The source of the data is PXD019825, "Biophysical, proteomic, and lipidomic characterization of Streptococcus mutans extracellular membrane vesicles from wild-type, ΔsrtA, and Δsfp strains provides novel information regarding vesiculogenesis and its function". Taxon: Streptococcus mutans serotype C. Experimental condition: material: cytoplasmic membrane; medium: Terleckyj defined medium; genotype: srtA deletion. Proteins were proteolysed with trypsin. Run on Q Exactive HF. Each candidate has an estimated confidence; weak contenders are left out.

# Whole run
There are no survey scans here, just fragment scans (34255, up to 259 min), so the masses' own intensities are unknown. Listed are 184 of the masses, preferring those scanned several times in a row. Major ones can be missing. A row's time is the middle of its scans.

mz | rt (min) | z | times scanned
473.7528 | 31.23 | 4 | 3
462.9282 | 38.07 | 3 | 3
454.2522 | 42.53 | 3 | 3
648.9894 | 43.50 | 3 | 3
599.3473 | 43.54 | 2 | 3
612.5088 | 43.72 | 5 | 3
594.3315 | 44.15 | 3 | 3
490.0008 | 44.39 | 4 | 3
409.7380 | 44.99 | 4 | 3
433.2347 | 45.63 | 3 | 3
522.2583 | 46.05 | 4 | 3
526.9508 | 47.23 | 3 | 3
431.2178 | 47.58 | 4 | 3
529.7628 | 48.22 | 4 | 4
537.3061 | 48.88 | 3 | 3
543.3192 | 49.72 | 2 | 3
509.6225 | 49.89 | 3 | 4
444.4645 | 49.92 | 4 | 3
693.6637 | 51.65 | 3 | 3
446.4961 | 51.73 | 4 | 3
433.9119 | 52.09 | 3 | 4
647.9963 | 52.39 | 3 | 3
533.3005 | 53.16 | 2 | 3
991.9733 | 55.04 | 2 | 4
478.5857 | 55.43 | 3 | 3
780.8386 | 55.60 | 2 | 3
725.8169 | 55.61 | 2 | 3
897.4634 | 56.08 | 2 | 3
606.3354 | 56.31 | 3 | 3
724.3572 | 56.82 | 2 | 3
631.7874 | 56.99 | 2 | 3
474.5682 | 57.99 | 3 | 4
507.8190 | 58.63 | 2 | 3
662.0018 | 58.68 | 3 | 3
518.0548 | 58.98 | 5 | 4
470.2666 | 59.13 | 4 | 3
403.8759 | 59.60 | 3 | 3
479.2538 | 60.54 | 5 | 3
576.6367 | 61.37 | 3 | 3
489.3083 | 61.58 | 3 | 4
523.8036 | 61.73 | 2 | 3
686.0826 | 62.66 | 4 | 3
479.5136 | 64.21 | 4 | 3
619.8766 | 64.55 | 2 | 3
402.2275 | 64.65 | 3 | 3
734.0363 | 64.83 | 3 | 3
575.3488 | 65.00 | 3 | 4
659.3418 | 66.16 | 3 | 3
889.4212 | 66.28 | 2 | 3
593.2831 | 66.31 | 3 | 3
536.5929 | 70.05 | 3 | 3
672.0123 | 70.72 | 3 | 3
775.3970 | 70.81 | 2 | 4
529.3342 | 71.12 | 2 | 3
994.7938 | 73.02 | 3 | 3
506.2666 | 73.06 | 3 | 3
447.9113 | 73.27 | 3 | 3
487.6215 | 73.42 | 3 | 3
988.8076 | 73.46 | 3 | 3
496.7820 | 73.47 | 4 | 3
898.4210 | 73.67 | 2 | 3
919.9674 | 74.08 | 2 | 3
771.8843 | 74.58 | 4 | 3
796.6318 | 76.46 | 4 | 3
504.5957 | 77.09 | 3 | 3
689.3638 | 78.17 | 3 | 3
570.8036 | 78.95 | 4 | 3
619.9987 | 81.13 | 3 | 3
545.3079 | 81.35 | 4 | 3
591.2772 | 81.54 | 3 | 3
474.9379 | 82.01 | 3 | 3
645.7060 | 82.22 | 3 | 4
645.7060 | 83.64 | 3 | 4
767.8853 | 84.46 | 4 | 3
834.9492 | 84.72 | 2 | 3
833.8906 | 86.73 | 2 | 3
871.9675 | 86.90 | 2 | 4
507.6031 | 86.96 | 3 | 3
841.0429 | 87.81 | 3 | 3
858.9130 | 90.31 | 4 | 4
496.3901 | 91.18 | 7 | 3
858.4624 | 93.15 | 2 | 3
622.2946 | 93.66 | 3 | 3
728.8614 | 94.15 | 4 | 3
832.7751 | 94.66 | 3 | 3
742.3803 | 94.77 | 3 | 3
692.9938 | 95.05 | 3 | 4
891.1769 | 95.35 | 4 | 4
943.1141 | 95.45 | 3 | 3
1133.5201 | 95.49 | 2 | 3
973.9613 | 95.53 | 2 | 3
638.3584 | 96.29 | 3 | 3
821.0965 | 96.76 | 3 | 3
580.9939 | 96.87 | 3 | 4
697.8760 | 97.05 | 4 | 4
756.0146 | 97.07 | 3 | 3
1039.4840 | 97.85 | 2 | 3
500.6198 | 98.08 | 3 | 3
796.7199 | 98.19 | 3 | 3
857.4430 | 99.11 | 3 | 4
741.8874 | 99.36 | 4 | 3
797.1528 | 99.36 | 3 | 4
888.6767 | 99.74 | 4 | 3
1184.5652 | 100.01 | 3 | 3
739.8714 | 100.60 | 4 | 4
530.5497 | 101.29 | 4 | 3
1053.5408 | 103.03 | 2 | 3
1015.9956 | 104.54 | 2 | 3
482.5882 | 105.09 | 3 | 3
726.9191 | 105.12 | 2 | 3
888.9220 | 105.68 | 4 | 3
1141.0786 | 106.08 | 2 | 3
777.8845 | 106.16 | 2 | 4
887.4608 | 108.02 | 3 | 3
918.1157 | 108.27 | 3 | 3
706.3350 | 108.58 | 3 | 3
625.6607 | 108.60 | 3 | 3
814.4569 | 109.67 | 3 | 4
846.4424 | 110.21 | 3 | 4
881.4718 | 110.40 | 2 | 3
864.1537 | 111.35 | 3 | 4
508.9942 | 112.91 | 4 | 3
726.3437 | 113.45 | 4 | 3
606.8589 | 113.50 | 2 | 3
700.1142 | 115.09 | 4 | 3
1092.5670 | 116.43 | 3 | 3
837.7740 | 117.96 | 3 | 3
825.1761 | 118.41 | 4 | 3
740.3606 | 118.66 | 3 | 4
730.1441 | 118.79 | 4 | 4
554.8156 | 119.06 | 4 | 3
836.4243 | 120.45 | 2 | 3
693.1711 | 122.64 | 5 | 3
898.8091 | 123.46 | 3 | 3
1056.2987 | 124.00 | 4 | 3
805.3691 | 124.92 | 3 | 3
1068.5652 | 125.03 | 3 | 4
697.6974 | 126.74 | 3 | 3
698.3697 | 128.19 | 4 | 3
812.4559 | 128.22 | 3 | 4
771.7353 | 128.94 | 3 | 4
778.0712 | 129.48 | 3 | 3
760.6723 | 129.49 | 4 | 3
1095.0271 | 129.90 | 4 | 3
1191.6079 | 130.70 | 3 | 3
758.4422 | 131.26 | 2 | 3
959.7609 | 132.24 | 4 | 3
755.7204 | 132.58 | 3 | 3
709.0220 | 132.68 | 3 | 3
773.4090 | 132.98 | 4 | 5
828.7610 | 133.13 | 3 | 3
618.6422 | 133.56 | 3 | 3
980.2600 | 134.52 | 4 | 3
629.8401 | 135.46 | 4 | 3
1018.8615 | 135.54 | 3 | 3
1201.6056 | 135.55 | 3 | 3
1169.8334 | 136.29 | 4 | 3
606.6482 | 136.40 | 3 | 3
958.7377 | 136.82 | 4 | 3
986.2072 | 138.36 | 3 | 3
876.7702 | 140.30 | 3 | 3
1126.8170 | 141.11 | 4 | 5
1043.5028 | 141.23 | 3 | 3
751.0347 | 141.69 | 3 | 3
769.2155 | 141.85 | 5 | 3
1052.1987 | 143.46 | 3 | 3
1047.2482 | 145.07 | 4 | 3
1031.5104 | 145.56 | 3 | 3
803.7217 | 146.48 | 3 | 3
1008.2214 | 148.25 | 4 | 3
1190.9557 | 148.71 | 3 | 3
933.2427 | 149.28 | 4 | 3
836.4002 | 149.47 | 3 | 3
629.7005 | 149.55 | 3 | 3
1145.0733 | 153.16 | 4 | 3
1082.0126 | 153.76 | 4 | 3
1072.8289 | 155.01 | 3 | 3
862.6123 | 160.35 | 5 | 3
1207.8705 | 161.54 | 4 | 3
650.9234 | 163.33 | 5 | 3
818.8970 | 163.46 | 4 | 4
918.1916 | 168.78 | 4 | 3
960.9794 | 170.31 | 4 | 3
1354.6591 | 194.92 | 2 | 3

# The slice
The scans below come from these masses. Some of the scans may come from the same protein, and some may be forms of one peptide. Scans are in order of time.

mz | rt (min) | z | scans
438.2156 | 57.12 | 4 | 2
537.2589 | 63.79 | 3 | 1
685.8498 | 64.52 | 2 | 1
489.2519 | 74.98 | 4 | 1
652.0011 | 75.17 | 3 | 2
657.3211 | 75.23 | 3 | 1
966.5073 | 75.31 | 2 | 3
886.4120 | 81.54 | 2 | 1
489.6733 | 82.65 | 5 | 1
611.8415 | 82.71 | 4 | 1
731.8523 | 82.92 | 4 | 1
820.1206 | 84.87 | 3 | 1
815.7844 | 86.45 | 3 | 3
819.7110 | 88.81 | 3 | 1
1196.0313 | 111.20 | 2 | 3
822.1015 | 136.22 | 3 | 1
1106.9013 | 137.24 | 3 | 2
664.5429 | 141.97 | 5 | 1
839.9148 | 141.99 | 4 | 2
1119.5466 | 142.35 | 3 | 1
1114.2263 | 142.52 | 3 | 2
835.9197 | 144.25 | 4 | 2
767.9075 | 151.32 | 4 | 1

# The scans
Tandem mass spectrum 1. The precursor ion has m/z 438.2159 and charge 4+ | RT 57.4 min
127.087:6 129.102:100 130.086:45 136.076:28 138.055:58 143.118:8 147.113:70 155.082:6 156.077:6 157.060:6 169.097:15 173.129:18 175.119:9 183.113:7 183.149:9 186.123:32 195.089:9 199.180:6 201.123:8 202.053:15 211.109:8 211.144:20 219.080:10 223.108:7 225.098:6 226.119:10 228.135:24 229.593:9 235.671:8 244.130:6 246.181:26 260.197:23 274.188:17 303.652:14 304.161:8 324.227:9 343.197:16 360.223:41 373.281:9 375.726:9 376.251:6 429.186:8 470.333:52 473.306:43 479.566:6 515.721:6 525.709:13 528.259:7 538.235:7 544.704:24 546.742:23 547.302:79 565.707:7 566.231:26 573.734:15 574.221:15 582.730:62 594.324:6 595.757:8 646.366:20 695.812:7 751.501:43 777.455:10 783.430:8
Annotation:
| m/z | ion |
|---|---|
| 147.11 | y1 +K |
| 246.18 | y2 +V |
| 360.22 | y3 +N |
| 473.31 | y4 +L |
| 582.73 | b11^2 |
| 695.81 | b13^2 +LL |
| 129.10 | y1-18 |
| 130.09 | y1-17 |
| 343.20 | y3-17 |
| 573.73 | b11-18^2 |
| 574.22 | b11-17^2 |
Proposed peptide: NSLSHNLSTGDLLNVK with a calcium ion in place of two protons (+37.947 Da); the site is not settled [40%] / something else [60%]
Source protein: Aldehyde-alcohol dehydrogenase (adhE, A0AAX1K2M4), if the peptide is right

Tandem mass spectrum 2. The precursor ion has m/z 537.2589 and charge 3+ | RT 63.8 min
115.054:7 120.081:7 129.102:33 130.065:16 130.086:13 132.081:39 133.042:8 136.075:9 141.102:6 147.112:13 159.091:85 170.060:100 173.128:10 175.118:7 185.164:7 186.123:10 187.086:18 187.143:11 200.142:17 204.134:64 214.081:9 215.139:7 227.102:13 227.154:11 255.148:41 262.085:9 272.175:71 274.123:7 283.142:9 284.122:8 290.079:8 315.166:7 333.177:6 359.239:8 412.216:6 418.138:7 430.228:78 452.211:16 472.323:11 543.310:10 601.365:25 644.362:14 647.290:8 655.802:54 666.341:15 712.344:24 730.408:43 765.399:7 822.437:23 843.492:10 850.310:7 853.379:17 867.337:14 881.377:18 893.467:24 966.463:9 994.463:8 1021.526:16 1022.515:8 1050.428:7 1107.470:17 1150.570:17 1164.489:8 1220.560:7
Annotation: no ion series assigned
Proposed peptide: none found

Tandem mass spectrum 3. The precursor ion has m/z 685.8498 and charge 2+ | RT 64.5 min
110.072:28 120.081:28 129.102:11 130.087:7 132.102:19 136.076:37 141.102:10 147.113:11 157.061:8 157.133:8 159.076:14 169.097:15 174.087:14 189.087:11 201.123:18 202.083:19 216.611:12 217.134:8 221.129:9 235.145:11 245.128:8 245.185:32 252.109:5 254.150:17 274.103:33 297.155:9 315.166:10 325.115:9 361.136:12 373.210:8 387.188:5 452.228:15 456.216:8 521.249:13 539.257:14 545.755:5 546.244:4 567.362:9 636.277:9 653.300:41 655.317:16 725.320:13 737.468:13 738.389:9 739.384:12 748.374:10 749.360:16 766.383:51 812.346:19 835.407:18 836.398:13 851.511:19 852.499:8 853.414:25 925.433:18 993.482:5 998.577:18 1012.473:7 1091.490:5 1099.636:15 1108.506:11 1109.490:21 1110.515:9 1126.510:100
Annotation:
| m/z | ion |
|---|---|
| 132.10 | y1 +L |
| 245.19 | y2 +L |
| 202.08 | b2 +NS |
| 315.17 | b3 +L |
| 539.26 | b5 +SH |
| 653.30 | b6 +N |
| 766.38 | b7 +L |
| 853.41 | b8 +S |
| 1126.51 | b11 +TGD |
| 297.16 | b3-18 |
| 521.25 | b5-18 |
| 636.28 | b6-17 |
| 748.37 | b7-18 |
| 749.36 | b7-17 |
| 835.41 | b8-18 |
| 993.48 | b10-18 |
| 1108.51 | b11-18 |
| 1109.49 | b11-17 |
| 174.09 | a2 |
| 738.39 | a7 |
| 159.08 | int. TG |
| 189.09 | int. ST |
| 201.12 | int. SL |
| 252.11 | int. HN |
| 274.10 | int. TGD |
| 361.14 | int. STGD |
| 387.19 | int. TGDL |
| 452.23 | int. LSHN |
| 110.07 | imm H |
Proposed peptide: NSLSHNLSTGDLL [99%]
Source protein: Aldehyde-alcohol dehydrogenase (adhE, A0AAX1K2M4)

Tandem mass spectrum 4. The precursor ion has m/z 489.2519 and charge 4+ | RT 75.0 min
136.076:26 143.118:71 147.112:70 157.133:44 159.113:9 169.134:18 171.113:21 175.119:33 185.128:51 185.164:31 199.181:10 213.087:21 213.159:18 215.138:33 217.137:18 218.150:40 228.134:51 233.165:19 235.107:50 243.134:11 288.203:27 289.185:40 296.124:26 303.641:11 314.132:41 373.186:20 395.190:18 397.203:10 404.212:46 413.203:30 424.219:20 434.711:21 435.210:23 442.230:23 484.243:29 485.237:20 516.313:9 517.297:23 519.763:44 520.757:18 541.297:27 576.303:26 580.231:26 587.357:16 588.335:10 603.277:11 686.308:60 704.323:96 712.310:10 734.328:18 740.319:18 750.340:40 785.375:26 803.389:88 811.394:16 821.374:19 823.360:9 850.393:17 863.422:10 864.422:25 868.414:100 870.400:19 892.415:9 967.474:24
Annotation: no ion series assigned
Proposed peptide: unassigned

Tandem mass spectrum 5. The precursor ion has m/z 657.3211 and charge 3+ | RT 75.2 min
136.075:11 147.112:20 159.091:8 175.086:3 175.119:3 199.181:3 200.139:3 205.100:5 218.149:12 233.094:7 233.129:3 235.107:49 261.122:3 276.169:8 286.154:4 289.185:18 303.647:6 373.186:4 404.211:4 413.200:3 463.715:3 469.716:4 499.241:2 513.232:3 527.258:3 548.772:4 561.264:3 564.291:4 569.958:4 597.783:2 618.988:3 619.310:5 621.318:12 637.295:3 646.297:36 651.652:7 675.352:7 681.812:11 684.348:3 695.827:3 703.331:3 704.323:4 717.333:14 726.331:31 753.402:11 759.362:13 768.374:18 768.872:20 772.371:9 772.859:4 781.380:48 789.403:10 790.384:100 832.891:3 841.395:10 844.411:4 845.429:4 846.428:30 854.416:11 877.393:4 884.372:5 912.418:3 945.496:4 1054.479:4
Annotation: no ion series assigned
Proposed peptide: none found

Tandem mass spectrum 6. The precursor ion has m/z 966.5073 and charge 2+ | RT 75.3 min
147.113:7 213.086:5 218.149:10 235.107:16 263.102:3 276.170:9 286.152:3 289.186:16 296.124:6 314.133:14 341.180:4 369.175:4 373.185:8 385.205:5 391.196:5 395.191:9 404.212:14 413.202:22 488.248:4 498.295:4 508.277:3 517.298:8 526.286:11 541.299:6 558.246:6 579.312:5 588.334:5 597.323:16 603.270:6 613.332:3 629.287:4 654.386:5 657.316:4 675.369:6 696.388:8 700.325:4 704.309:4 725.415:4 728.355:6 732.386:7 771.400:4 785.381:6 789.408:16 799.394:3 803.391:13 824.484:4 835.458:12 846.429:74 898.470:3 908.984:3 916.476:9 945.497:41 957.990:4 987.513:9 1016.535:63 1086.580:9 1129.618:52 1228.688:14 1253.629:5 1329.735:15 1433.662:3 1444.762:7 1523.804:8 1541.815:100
Annotation:
| m/z | ion |
|---|---|
| 147.11 | y1 +K |
| 218.15 | y2 +A |
| 289.19 | y3 +A |
| 404.21 | y4 +D |
| 517.30 | y5 +L |
| 588.33 | y6 +A |
| 675.37 | y7 +S |
| 732.39 | y8 +G |
| 789.41 | y9 +G |
| 846.43 | y10 +G |
| 945.50 | y11 +V |
| 1016.54 | y12 +A |
| 1129.62 | y13 +I |
| 1228.69 | y14 +V |
| 1329.74 | y15 +T |
| 1444.76 | y16 +D |
| 1541.82 | y17 +P |
| 835.46 | y18^2 +K |
| 908.98 | y19^2 +F |
| 263.10 | b2 +DF |
| 391.20 | b3 +K |
| 488.25 | b4 +P |
| 603.27 | b5 +D |
| 803.39 | b7 +TV |
| 916.48 | b8 +I |
| 987.51 | b9 +A |
| 1086.58 | b10 +V |
| 1523.80 | y17-18 |
| 373.19 | b3-18 |
| 785.38 | b7-18 |
| 898.47 | b8-18 |
| 235.11 | a2 |
| 957.99 | parent-17^2 |
| 213.09 | int. PD |
| 276.17 | int. FK |
| 296.12 | int. PDT-18 |
| 314.13 | int. PDT |
| 341.18 | int. KPD |
| 413.20 | int. PDTV |
| 526.29 | int. PDTVI |
| 597.32 | int. PDTVIA |
Proposed peptide: DFKPDTVIAVGGGSALDAAK [99%]
Source protein: Aldehyde-alcohol dehydrogenase (adhE, A0AAX1K2M4)

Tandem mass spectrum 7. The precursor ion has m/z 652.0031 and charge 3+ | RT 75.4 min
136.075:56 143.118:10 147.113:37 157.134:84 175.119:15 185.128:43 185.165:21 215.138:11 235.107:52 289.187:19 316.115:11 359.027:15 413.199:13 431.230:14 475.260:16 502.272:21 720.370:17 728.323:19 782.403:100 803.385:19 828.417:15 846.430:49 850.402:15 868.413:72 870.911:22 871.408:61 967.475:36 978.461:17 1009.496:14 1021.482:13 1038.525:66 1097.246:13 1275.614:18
Annotation:
| m/z | ion |
|---|---|
| 147.11 | y1 +K |
| 289.19 | y3 +AA |
| 868.41 | y10 |
| 967.48 | y11 +V |
| 1038.53 | y12 +A |
| 782.40 | y17^2 |
| 803.39 | b7 |
| 850.40 | y10-18 |
| 1021.48 | y12-17 |
| 235.11 | a2 |
| 157.13 | int. IA-28 |
| 185.13 | int. IA |
| 413.20 | int. PDTV |
Proposed peptide: DFKPDTVIAVGGGSALDAAK, carrying a sodium ion in place of a proton (+21.982 Da) at an undetermined site [40%] / something else [60%]
Source protein: Aldehyde-alcohol dehydrogenase (adhE, A0AAX1K2M4), if the peptide is right

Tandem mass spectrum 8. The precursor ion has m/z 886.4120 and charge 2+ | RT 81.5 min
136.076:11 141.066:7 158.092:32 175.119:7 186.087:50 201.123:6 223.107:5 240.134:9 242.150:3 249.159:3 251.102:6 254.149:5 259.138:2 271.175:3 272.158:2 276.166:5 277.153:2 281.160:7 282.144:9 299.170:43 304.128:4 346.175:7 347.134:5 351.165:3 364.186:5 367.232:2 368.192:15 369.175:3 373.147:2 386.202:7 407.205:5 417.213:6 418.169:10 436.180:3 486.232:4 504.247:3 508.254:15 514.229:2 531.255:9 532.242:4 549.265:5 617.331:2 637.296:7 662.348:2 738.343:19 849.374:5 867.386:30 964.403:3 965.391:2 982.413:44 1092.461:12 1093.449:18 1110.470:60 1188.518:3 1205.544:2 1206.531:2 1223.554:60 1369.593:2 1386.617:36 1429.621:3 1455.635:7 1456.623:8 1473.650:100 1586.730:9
Annotation:
| m/z | ion |
|---|---|
| 175.12 | y1 +R |
| 276.17 | y2 +T |
| 407.21 | y3 +M |
| 508.25 | y4 +T |
| 637.30 | y5 +E |
| 738.34 | y6 +T |
| 867.39 | y7 +E |
| 982.41 | y8 +D |
| 1110.47 | y9 +Q |
| 1223.55 | y10 +L |
| 1386.62 | y11 +Y |
| 1473.65 | y12 +S |
| 1586.73 | y13 +I |
| 186.09 | b2 +NA |
| 299.17 | b3 +I |
| 386.20 | b4 +S |
| 549.27 | b5 +Y |
| 662.35 | b6 +L |
| 259.14 | y2-17 |
| 849.37 | y7-18 |
| 964.40 | y8-18 |
| 965.39 | y8-17 |
| 1092.46 | y9-18 |
| 1093.45 | y9-17 |
| 1205.54 | y10-18 |
| 1206.53 | y10-17 |
| 1369.59 | y11-17 |
| 1455.64 | y12-18 |
| 1456.62 | y12-17 |
| 281.16 | b3-18 |
| 282.14 | b3-17 |
| 368.19 | b4-18 |
| 369.18 | b4-17 |
| 531.26 | b5-18 |
| 532.24 | b5-17 |
| 158.09 | a2 |
| 271.18 | a3 |
| 201.12 | int. IS |
| 223.11 | int. SY-28 |
| 242.15 | int. LQ |
| 249.16 | int. YL-28 |
| 251.10 | int. SY |
| 254.15 | int. AIS-18 |
| 272.16 | int. AIS |
| 277.15 | int. YL |
| 346.18 | int. ISY-18 |
| 364.19 | int. ISY |
| 136.08 | imm Y |
Proposed peptide: NAISYLQDETETMTR [99%]
Source protein: Aldehyde-alcohol dehydrogenase (adhE, A0AAX1K2M4)

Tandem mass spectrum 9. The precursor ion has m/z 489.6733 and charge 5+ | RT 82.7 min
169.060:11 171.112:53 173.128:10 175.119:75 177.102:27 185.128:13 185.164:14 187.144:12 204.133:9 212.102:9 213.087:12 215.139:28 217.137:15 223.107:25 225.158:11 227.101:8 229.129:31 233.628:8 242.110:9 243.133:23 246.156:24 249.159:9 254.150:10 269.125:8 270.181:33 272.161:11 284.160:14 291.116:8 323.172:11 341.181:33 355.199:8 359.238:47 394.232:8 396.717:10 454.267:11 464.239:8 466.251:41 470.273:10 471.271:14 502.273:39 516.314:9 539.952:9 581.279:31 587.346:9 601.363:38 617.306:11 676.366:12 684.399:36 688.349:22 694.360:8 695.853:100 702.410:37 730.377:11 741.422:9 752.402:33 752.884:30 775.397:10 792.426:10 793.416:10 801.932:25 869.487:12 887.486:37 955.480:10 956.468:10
Annotation:
| m/z | ion |
|---|---|
| 175.12 | y1 +R |
| 246.16 | y2 +A |
| 359.24 | y3 +I |
| 601.36 | y5 +IE |
| 702.41 | y6 +T |
| 887.49 | y8 +GQ |
| 171.11 | b2 +VA |
| 272.16 | b3 +T |
| 793.42 | b8 |
| 229.13 | y2-17 |
| 470.27 | y4-18 |
| 684.40 | y6-18 |
| 869.49 | y8-18 |
| 254.15 | b3-18 |
| 341.18 | b4-18 |
| 454.27 | b5-18 |
| 775.40 | b8-18 |
Proposed peptide: VATSIYGTIKPDPTLGQTIEIAR [90%]
Source protein: Aldehyde-alcohol dehydrogenase (adhE, A0AAX1K2M4)

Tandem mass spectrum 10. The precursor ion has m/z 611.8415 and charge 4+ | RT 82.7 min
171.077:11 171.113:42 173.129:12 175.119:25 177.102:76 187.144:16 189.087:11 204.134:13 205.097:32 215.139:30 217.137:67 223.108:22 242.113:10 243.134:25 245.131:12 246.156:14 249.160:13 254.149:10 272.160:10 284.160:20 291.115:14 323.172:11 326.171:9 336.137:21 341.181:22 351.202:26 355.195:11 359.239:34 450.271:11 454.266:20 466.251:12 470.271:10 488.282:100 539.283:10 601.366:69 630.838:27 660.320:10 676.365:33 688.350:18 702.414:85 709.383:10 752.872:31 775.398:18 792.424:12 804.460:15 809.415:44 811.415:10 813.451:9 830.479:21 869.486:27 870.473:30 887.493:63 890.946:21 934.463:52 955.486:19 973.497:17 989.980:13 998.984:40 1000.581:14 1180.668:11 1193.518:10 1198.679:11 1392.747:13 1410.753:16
Same neutral mass as scan 9, at another charge and at about the same time. The peaks in common include scan 9's b2, b3, y1, y2, y3, y5, y6 and y8.
Annotation:
| m/z | ion |
|---|---|
| 175.12 | y1 +R |
| 246.16 | y2 +A |
| 359.24 | y3 +I |
| 488.28 | y4 +E |
| 601.37 | y5 +I |
| 702.41 | y6 +T |
| 830.48 | y7 +Q |
| 887.49 | y8 +G |
| 1000.58 | y9 +L |
| 1198.68 | y11 +PT |
| 1410.75 | y13 +PD |
| 171.11 | b2 +VA |
| 272.16 | b3 +T |
| 470.27 | y4-18 |
| 813.45 | y7-17 |
| 869.49 | y8-18 |
| 870.47 | y8-17 |
| 1180.67 | y11-18 |
| 1392.75 | y13-18 |
| 254.15 | b3-18 |
| 341.18 | b4-18 |
| 454.27 | b5-18 |
| 775.40 | b8-18 |
| 171.08 | int. TS-18 |
| 187.14 | int. TI-28 |
| 189.09 | int. TS |
| 215.14 | int. TI |
| 243.13 | int. IE |
Proposed peptide: VATSIYGTIKPDPTLGQTIEIAR [99%]
Source protein: Aldehyde-alcohol dehydrogenase (adhE, A0AAX1K2M4)

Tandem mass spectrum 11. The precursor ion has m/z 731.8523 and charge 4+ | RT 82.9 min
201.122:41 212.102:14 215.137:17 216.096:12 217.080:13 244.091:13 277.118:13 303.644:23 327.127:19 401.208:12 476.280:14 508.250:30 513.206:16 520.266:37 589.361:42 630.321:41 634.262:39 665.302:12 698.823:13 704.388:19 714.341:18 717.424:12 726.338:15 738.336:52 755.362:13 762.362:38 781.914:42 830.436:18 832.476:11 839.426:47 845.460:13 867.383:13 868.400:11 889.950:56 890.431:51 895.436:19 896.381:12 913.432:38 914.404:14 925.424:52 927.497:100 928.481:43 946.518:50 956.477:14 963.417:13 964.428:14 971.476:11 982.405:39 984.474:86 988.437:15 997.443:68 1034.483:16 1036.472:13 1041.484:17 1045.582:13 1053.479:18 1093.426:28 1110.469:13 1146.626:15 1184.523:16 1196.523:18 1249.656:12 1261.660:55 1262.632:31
Annotation:
| m/z | ion |
|---|---|
| 508.25 | y4 |
| 738.34 | y6 +TE |
| 867.38 | y7 +E |
| 982.41 | y8 +D |
| 1110.47 | y9 +Q |
| 895.44 | b7 |
| 1093.43 | y9-17 |
Proposed peptide: LPEKTYYEKN(deam)AISYLQDETETMTR [40%] / LPEKTYYEKNAISYLQDETETMTR selected as M+1 [15%] / something else [45%]
Deamidation and a 13C precursor both add about 1 Da.
Source protein: Aldehyde-alcohol dehydrogenase (adhE, A0AAX1K2M4), if the peptide is right

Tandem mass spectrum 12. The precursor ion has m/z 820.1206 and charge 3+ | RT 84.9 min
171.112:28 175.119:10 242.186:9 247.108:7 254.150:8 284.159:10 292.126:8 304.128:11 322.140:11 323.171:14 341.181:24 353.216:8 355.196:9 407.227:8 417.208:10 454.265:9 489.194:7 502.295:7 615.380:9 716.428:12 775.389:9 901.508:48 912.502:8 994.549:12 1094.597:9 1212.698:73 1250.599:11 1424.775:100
Annotation:
| m/z | ion |
|---|---|
| 175.12 | y1 +R |
| 502.30 | y4 +E(me)IA |
| 615.38 | y5 +I |
| 716.43 | y6 +T |
| 901.51 | y8 +GQ |
| 1212.70 | y11 +PTL |
| 1424.78 | y13 +PD |
| 912.50 | y17^2 |
| 171.11 | b2 +VA |
| 254.15 | b3-18 |
| 341.18 | b4-18 |
| 454.27 | b5-18 |
| 775.39 | b8-18 |
| 242.19 | int. IK |
| 304.13 | int. YGT-18 |
| 322.14 | int. YGT |
Proposed peptide: VATSIYGTIKPDPTLGQTIE(me)IAR [40%] / something else [60%]
Source protein: Aldehyde-alcohol dehydrogenase (adhE, A0AAX1K2M4), if the peptide is right

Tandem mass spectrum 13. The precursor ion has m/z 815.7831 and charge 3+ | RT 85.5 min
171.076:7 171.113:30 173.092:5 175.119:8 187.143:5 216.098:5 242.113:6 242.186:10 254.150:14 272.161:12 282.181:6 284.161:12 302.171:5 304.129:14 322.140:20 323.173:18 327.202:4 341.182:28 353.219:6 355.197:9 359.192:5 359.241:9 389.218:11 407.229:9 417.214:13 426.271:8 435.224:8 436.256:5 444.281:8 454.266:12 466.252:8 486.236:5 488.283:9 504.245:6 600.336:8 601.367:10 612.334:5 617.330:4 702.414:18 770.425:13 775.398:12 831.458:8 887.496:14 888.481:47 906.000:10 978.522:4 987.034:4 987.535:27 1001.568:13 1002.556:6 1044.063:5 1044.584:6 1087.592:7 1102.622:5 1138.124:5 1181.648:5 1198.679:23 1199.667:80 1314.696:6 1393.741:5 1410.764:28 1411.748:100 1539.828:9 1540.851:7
Against scan 10, the neutral mass is about 0.99 Da heavier. Shared peaks include scan 10's b2, b3, y1, y3, y4, y5 and y6. Shifted by that mass: scan 10's y7 to 831.46, y8 to 888.48, y9 to 1001.57, y11 to 1199.67, y13 to 1411.75.
Annotation:
| m/z | ion |
|---|---|
| 175.12 | y1 +R |
| 359.24 | y3 +IA |
| 488.28 | y4 +E |
| 601.37 | y5 +I |
| 702.41 | y6 +T |
| 831.46 | y7 +Q(deam) |
| 888.48 | y8 +G |
| 1001.57 | y9 +L |
| 1102.62 | y10 +T |
| 1199.67 | y11 +P |
| 600.34 | y11^2 |
| 1314.70 | y12 +D |
| 1411.75 | y13 +P |
| 1539.83 | y14 +K |
| 770.43 | y14^2 |
| 906.00 | y17^2 +GTI |
| 987.54 | y18^2 +Y |
| 1087.59 | y20^2 +SI |
| 1138.12 | y21^2 +T |
| 171.11 | b2 +VA |
| 272.16 | b3 +T |
| 359.19 | b4 +S |
| 1044.06 | b20^2 |
| 407.23 | y7-18^2 |
| 1181.65 | y11-18 |
| 1393.74 | y13-18 |
| 978.52 | y18-18^2 |
| 254.15 | b3-18 |
| 341.18 | b4-18 |
| 454.27 | b5-18 |
| 617.33 | b6-18 |
| 775.40 | b8-18 |
| 173.09 | int. AT |
| 242.19 | int. IK |
| 284.16 | int. TSI-18 |
| 302.17 | int. TSI |
| 304.13 | int. YGT-18 |
| 322.14 | int. YGT |
| 435.22 | int. IYGT |
Proposed peptide: VATSIYGTIKPDPTLGQ(deam)TIEIAR [99%]
Source protein: Aldehyde-alcohol dehydrogenase (adhE, A0AAX1K2M4)

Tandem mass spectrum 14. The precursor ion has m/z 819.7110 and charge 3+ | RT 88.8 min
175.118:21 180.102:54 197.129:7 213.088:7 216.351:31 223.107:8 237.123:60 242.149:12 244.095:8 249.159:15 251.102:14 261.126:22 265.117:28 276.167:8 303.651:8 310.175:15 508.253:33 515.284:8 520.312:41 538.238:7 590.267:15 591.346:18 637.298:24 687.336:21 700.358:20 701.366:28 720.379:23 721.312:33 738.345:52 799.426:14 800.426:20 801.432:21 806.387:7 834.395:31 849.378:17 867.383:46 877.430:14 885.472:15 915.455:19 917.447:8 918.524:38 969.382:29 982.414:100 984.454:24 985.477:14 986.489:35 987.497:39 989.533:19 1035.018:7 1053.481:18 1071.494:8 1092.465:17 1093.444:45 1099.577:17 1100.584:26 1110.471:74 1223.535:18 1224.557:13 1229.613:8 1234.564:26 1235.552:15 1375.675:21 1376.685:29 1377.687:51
Compared with scan 8, the neutral mass is about 685.30 Da heavier. Shared peaks include scan 8's y2, y4, y5, y6, y7, y8, y9 and y10. Moved by the same mass: scan 8's b3 to 984.45 (b8 here), b4 to 1071.49 (b9 here), b5 to 1234.56 (b10 here).
Annotation:
| m/z | ion |
|---|---|
| 175.12 | y1 +R |
| 276.17 | y2 +T |
| 508.25 | y4 +TM |
| 637.30 | y5 +E |
| 738.35 | y6 +T |
| 867.38 | y7 +E |
| 982.41 | y8 +D |
| 1110.47 | y9 +Q |
| 1223.54 | y10 +L |
| 265.12 | b2 +TY |
| 984.45 | b8 |
| 1071.49 | b9 +S |
| 1234.56 | b10 +Y |
| 721.31 | y6-17 |
| 849.38 | y7-18 |
| 1092.47 | y9-18 |
| 1093.44 | y9-17 |
| 1053.48 | b9-18 |
| 237.12 | a2 |
| 223.11 | int. SY-28 |
| 242.15 | int. LQ |
| 251.10 | int. SY |
Proposed peptide: TYYEKN(deam)AISYLQDETETMTR [90%]
Source protein: Aldehyde-alcohol dehydrogenase (adhE, A0AAX1K2M4)

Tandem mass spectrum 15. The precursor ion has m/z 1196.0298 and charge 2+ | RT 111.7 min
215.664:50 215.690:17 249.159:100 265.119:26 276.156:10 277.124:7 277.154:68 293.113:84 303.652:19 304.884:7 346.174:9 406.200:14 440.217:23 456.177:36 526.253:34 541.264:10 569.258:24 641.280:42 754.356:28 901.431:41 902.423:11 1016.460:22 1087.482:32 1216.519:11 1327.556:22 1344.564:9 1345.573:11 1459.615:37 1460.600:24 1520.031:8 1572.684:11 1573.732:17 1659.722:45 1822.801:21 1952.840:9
Annotation:
| m/z | ion |
|---|---|
| 276.16 | y2 +EK |
| 526.25 | y4 +SY |
| 641.28 | y5 +D |
| 754.36 | y6 +L |
| 901.43 | y7 +F |
| 1016.46 | y8 +D |
| 1087.48 | y9 +A |
| 1216.52 | y10 +E |
| 1459.62 | y12 +DQ |
| 1572.68 | y13 +L |
| 1659.72 | y14 +S |
| 1822.80 | y15 +Y |
| 277.15 | b2 +YI |
| 440.22 | b3 +Y |
| 569.26 | b4 +E |
| 1952.84 | b16 |
| 1327.56 | y11-17 |
| 249.16 | a2 |
| 541.26 | a4 |
| 265.12 | int. YE-28 |
| 293.11 | int. YE |
| 456.18 | int. YEY |
Proposed peptide: YIYEYSLDQEADFLDSYEK [99%]
Source protein: Aldehyde-alcohol dehydrogenase (adhE, A0AAX1K2M4)

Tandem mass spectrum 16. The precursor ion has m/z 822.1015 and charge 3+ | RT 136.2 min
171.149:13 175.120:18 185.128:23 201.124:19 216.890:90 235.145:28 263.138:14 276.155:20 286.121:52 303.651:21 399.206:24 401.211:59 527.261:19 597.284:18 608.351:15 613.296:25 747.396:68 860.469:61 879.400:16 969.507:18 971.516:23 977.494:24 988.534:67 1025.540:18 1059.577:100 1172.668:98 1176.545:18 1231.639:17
Annotation:
| m/z | ion |
|---|---|
| 276.16 | y2 +EK |
| 747.40 | y6 |
| 860.47 | y7 +L |
| 988.53 | y8 +Q |
| 1059.58 | y9 +A |
| 1172.67 | y10 +L |
| 969.51 | y17^2 |
| 286.12 | b3 +PGM |
| 399.21 | b4 +L |
| 527.26 | b5 +Q |
| 977.49 | b9 |
| 971.52 | y8-17 |
| 1176.55 | b11-17 |
| 185.13 | int. LA |
| 201.12 | int. TV |
Proposed peptide: PGMLQFGFVDTVLAQLSLRDEK [90%]
Source protein: Aldehyde-alcohol dehydrogenase (adhE, A0AAX1K2M4)

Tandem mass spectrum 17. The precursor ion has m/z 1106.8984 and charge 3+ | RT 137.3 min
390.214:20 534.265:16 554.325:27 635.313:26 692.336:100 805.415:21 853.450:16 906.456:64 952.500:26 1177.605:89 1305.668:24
Annotation:
| m/z | ion |
|---|---|
| 390.21 | y3 +WGK |
| 534.27 | y5 +GS |
| 635.31 | y6 +T |
| 692.34 | y7 +G |
| 805.42 | y8 +L |
| 906.46 | y9 +T |
| 1177.61 | y12 +ASL |
| 1305.67 | y13 +Q |
| 554.33 | b5 |
| 853.45 | b8 +PDS |
| 952.50 | b9 +V |
Proposed peptide: VLVNQPDSVGGIGDVYTDALQASLTLGTGSWGK [90%]
Source protein: Aldehyde-alcohol dehydrogenase (adhE, A0AAX1K2M4)

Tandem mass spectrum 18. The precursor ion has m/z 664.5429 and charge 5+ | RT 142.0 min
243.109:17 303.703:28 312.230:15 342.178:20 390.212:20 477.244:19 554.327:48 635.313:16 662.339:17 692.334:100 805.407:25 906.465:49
The same neutral mass as scan 17, at another charge, but 5 min later. The peaks in common include scan 17's b5, y3, y6, y7 and y9.
Annotation:
| m/z | ion |
|---|---|
| 390.21 | y3 +WGK |
| 477.24 | y4 +S |
| 635.31 | y6 +TG |
| 692.33 | y7 +G |
| 906.47 | y9 +TL |
| 312.23 | b3 +VLV |
| 554.33 | b5 +NQ |
| 243.11 | int. NQ |
| 342.18 | int. VNQ |
Proposed peptide: VLVNQPDSVGGIGDVYTDALQASLTLGTGSWGK [90%]
Source protein: Aldehyde-alcohol dehydrogenase (adhE, A0AAX1K2M4)

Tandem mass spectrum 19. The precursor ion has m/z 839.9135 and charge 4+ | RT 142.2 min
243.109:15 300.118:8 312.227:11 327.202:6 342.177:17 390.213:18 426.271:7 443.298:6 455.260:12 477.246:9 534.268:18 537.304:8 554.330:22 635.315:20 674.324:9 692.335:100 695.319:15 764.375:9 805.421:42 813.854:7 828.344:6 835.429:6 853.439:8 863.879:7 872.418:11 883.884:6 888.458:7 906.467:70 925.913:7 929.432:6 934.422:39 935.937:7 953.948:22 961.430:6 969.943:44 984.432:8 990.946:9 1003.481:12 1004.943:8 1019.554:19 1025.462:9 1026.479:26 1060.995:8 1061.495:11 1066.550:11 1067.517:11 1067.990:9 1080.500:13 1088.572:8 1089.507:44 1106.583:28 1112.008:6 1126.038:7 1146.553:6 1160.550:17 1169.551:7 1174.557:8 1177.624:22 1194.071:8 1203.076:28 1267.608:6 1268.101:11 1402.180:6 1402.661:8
Annotation: no ion series assigned
Proposed peptide: no reliable match

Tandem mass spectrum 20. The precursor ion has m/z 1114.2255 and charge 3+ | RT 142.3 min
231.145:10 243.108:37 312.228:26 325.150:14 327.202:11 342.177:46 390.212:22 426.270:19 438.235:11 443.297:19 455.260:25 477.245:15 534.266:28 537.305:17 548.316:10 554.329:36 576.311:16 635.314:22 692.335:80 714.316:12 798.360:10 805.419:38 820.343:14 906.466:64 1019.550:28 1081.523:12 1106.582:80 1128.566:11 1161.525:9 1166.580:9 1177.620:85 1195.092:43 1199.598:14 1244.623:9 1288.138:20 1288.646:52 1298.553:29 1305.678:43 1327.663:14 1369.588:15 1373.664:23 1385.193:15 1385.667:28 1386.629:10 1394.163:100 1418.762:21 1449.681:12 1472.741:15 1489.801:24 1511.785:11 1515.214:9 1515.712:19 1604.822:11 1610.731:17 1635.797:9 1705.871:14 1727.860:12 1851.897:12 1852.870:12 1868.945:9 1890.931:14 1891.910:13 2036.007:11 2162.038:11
Compared with scan 18, the neutral mass is about 21.98 Da heavier. Shared peaks include scan 18's b3, b5, y3, y4, y6, y7 and y9.
Annotation:
| m/z | ion |
|---|---|
| 390.21 | y3 +WGK |
| 477.25 | y4 +S |
| 534.27 | y5 +G |
| 635.31 | y6 +T |
| 692.34 | y7 +G |
| 805.42 | y8 +L |
| 906.47 | y9 +T |
| 1019.55 | y10 +L |
| 1106.58 | y11 +S |
| 1177.62 | y12 +A |
| 1305.68 | y13 +Q |
| 1418.76 | y14 +L |
| 1489.80 | y15 +A |
| 1604.82 | y16 +D |
| 1705.87 | y17 +T |
| 1868.95 | y18 +Y |
| 2162.04 | y21 +GD(na)V |
| 1081.52 | y21^2 |
| 1166.58 | y23^2 +GI |
| 1195.09 | y24^2 +G |
| 1244.62 | y25^2 +V |
| 1288.14 | y26^2 +S |
| 1394.16 | y28^2 +PD |
| 1515.21 | y30^2 +NQ |
| 312.23 | b3 +VLV |
| 426.27 | b4 +N |
| 554.33 | b5 +Q |
| 1373.66 | b14 |
| 1472.74 | b15 +V |
| 1635.80 | b16 +Y |
| 2036.01 | b20 |
| 1288.65 | y13-17 |
| 1385.67 | y28-17^2 |
| 1449.68 | y29-17^2 |
| 537.31 | b5-17 |
| 243.11 | int. NQ |
| 327.20 | int. LVN |
| 342.18 | int. VNQ |
| 455.26 | int. LVNQ |
| 1515.71 | y30^2+i |
Proposed peptide: VLVNQPDSVGGIGDVYTDALQASLTLGTGSWGK with a sodium ion in place of a proton (+21.982 Da); the site is not settled [90%]
Source protein: Aldehyde-alcohol dehydrogenase (adhE, A0AAX1K2M4)

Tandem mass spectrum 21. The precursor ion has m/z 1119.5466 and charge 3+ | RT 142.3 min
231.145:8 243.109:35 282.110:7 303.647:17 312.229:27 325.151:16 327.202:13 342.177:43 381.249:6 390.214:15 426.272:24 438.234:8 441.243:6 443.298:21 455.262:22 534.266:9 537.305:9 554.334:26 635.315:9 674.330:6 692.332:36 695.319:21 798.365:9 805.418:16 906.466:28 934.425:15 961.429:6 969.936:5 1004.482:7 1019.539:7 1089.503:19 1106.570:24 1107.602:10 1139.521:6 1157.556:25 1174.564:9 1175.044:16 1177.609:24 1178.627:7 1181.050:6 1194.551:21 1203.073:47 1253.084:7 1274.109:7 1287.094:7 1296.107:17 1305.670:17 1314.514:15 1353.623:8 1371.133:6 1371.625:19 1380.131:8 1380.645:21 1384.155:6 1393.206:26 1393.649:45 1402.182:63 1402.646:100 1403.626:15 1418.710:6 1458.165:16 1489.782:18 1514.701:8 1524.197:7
Compared with scan 18, this peptide measures about 37.94 Da heavier. The peaks in common include scan 18's b3, b5, y3, y6, y7 and y9.
Annotation:
| m/z | ion |
|---|---|
| 390.21 | y3 +WGK |
| 534.27 | y5 +GS |
| 635.32 | y6 +T |
| 692.33 | y7 +G |
| 805.42 | y8 +L |
| 906.47 | y9 +T |
| 1019.54 | y10 +L |
| 1106.57 | y11 +S |
| 1177.61 | y12 +A |
| 1305.67 | y13 +Q |
| 1489.78 | y15 +AL |
| 1089.50 | y21^2 |
| 1174.56 | y23^2 +GI |
| 1203.07 | y24^2 +G |
| 1296.11 | y26^2 +SV |
| 1353.62 | y27^2 +D |
| 1402.18 | y28^2 +P |
| 312.23 | b3 +VLV |
| 426.27 | b4 +N |
| 554.33 | b5 +Q |
| 674.33 | y7-18 |
| 1194.55 | y24-17^2 |
| 1287.09 | y26-18^2 |
| 1393.65 | y28-17^2 |
| 1514.70 | y30-17^2 |
| 537.31 | b5-17 |
| 243.11 | int. NQ |
| 327.20 | int. LVN |
| 342.18 | int. VNQ |
| 455.26 | int. LVNQ |
Proposed peptide: VLVNQPDSVGGIGDVYTDALQASLTLGTGSWGK + a calcium ion in place of two protons (+37.947 Da) (site open) [90%]
Source protein: Aldehyde-alcohol dehydrogenase (adhE, A0AAX1K2M4)

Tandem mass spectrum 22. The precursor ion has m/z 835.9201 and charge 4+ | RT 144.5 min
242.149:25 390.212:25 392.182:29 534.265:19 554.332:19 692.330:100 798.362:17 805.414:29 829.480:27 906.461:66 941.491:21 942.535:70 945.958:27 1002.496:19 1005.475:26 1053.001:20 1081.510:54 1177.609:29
Annotation:
| m/z | ion |
|---|---|
| 390.21 | y3 +WGK |
| 534.27 | y5 +GS |
| 692.33 | y7 +GT |
| 805.41 | y8 +L |
| 906.46 | y9 +T |
| 1177.61 | y12 +ASL |
| 945.96 | y18^2 |
| 1053.00 | y20^2 +DV |
| 1081.51 | y21^2 +G |
| 554.33 | b5 |
| 242.15 | int. LQ |
Proposed peptide: VLVNQPDSVGGIGDVYTDALQASLTLGTGSWGK, carrying a sodium ion in place of a proton (+21.982 Da) at an undetermined site [40%] / something else [60%]
Source protein: Aldehyde-alcohol dehydrogenase (adhE, A0AAX1K2M4), if the peptide is right

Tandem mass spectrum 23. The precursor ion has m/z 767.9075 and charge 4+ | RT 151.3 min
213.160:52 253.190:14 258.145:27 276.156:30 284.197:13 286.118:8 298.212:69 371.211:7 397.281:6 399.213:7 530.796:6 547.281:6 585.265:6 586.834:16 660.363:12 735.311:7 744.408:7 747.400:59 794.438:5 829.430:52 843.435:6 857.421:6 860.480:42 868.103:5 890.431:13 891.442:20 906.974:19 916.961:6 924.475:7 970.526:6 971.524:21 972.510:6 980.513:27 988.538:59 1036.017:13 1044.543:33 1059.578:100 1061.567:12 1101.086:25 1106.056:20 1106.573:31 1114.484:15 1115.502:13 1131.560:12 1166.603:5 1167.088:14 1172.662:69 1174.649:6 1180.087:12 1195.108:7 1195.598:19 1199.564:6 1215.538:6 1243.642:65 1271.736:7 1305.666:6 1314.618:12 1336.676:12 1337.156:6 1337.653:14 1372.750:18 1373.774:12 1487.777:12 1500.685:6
Relative to scan 16, this peptide measures about 604.32 Da heavier. The peaks in common include scan 16's y2, y6, y7, y8, y9 and y10.
Annotation:
| m/z | ion |
|---|---|
| 276.16 | y2 +EK |
| 547.28 | y4 +RD |
| 660.36 | y5 +L |
| 747.40 | y6 +S |
| 860.48 | y7 +L |
| 988.54 | y8 +Q |
| 1059.58 | y9 +A |
| 1172.66 | y10 +L |
| 586.83 | y10^2 |
| 1271.74 | y11 +V |
| 906.97 | y16^2 |
| 980.51 | y17^2 +F |
| 1044.54 | y18^2 +Q |
| 1101.09 | y19^2 +L |
| 1166.60 | y20^2 +M |
| 1195.11 | y21^2 +G |
| 1243.64 | y22^2 +P |
| 829.43 | y22^3 |
| 1336.68 | y24^2 +AD |
| 891.44 | y24^3 |
| 924.48 | y25^3 +V |
| 298.21 | b3 +AII |
| 397.28 | b4 +V |
| 258.15 | y2-18 |
| 970.53 | y8-18 |
| 971.52 | y8-17 |
| 1036.02 | y18-17^2 |
| 213.16 | int. IV |
| 284.20 | int. IVA |
Proposed peptide: AIIVADPGMLQFGFVDTVLAQLSLRDEK and a sodium ion in place of a proton (+21.982 Da), position not fixed by the fragments [90%]
Source protein: Aldehyde-alcohol dehydrogenase (adhE, A0AAX1K2M4)

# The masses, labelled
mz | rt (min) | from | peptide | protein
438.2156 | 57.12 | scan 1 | NSLSHNLSTGDLLNVK plus a calcium ion in place of two protons (+37.947 Da), site not determined (only a guess) | adhE, if the peptide is right
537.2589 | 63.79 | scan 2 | unknown | -
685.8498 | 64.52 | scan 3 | NSLSHNLSTGDLL | adhE
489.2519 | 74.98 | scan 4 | unknown | -
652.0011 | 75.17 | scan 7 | DFKPDTVIAVGGGSALDAAK with a sodium ion in place of a proton (+21.982 Da) (unlocalised) (only a guess) | adhE, if the peptide is right
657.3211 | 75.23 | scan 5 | unknown | -
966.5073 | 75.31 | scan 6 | DFKPDTVIAVGGGSALDAAK | adhE
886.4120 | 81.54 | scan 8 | NAISYLQDETETMTR | adhE
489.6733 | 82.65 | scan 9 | VATSIYGTIKPDPTLGQTIEIAR | adhE
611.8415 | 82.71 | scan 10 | VATSIYGTIKPDPTLGQTIEIAR | adhE
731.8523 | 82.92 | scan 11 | LPEKTYYEKN(deam)AISYLQDETETMTR (only a guess) | adhE, if the peptide is right
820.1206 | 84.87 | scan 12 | VATSIYGTIKPDPTLGQTIE(me)IAR (only a guess) | adhE, if the peptide is right
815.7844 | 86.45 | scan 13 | VATSIYGTIKPDPTLGQ(deam)TIEIAR | adhE
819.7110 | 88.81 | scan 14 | TYYEKN(deam)AISYLQDETETMTR | adhE
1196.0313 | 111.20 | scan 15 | YIYEYSLDQEADFLDSYEK | adhE
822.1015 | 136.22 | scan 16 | PGMLQFGFVDTVLAQLSLRDEK | adhE
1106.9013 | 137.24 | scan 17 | VLVNQPDSVGGIGDVYTDALQASLTLGTGSWGK | adhE
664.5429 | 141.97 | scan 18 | VLVNQPDSVGGIGDVYTDALQASLTLGTGSWGK | adhE
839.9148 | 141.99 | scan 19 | unknown | -
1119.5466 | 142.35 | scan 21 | VLVNQPDSVGGIGDVYTDALQASLTLGTGSWGK plus a calcium ion in place of two protons (+37.947 Da), site not determined | adhE
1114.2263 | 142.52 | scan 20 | VLVNQPDSVGGIGDVYTDALQASLTLGTGSWGK + a sodium ion in place of a proton (+21.982 Da) (site open) | adhE
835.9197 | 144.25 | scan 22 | VLVNQPDSVGGIGDVYTDALQASLTLGTGSWGK and a sodium ion in place of a proton (+21.982 Da), position not fixed by the fragments (only a guess) | adhE, if the peptide is right
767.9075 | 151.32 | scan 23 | AIIVADPGMLQFGFVDTVLAQLSLRDEK, carrying a sodium ion in place of a proton (+21.982 Da) at an undetermined site | adhE

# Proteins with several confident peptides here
- Scans 3, 6, 8, 9, 10, 13, 14, 15, 16, 17, 18, 20, 21 and 23: 9 peptides of Aldehyde-alcohol dehydrogenase (adhE, A0AAX1K2M4). These scans cover residues 405-450, 471-541, 545-564 and 568-586 of its 889 residues. Scans 1, 7, 11, 12 and 22 may belong here too.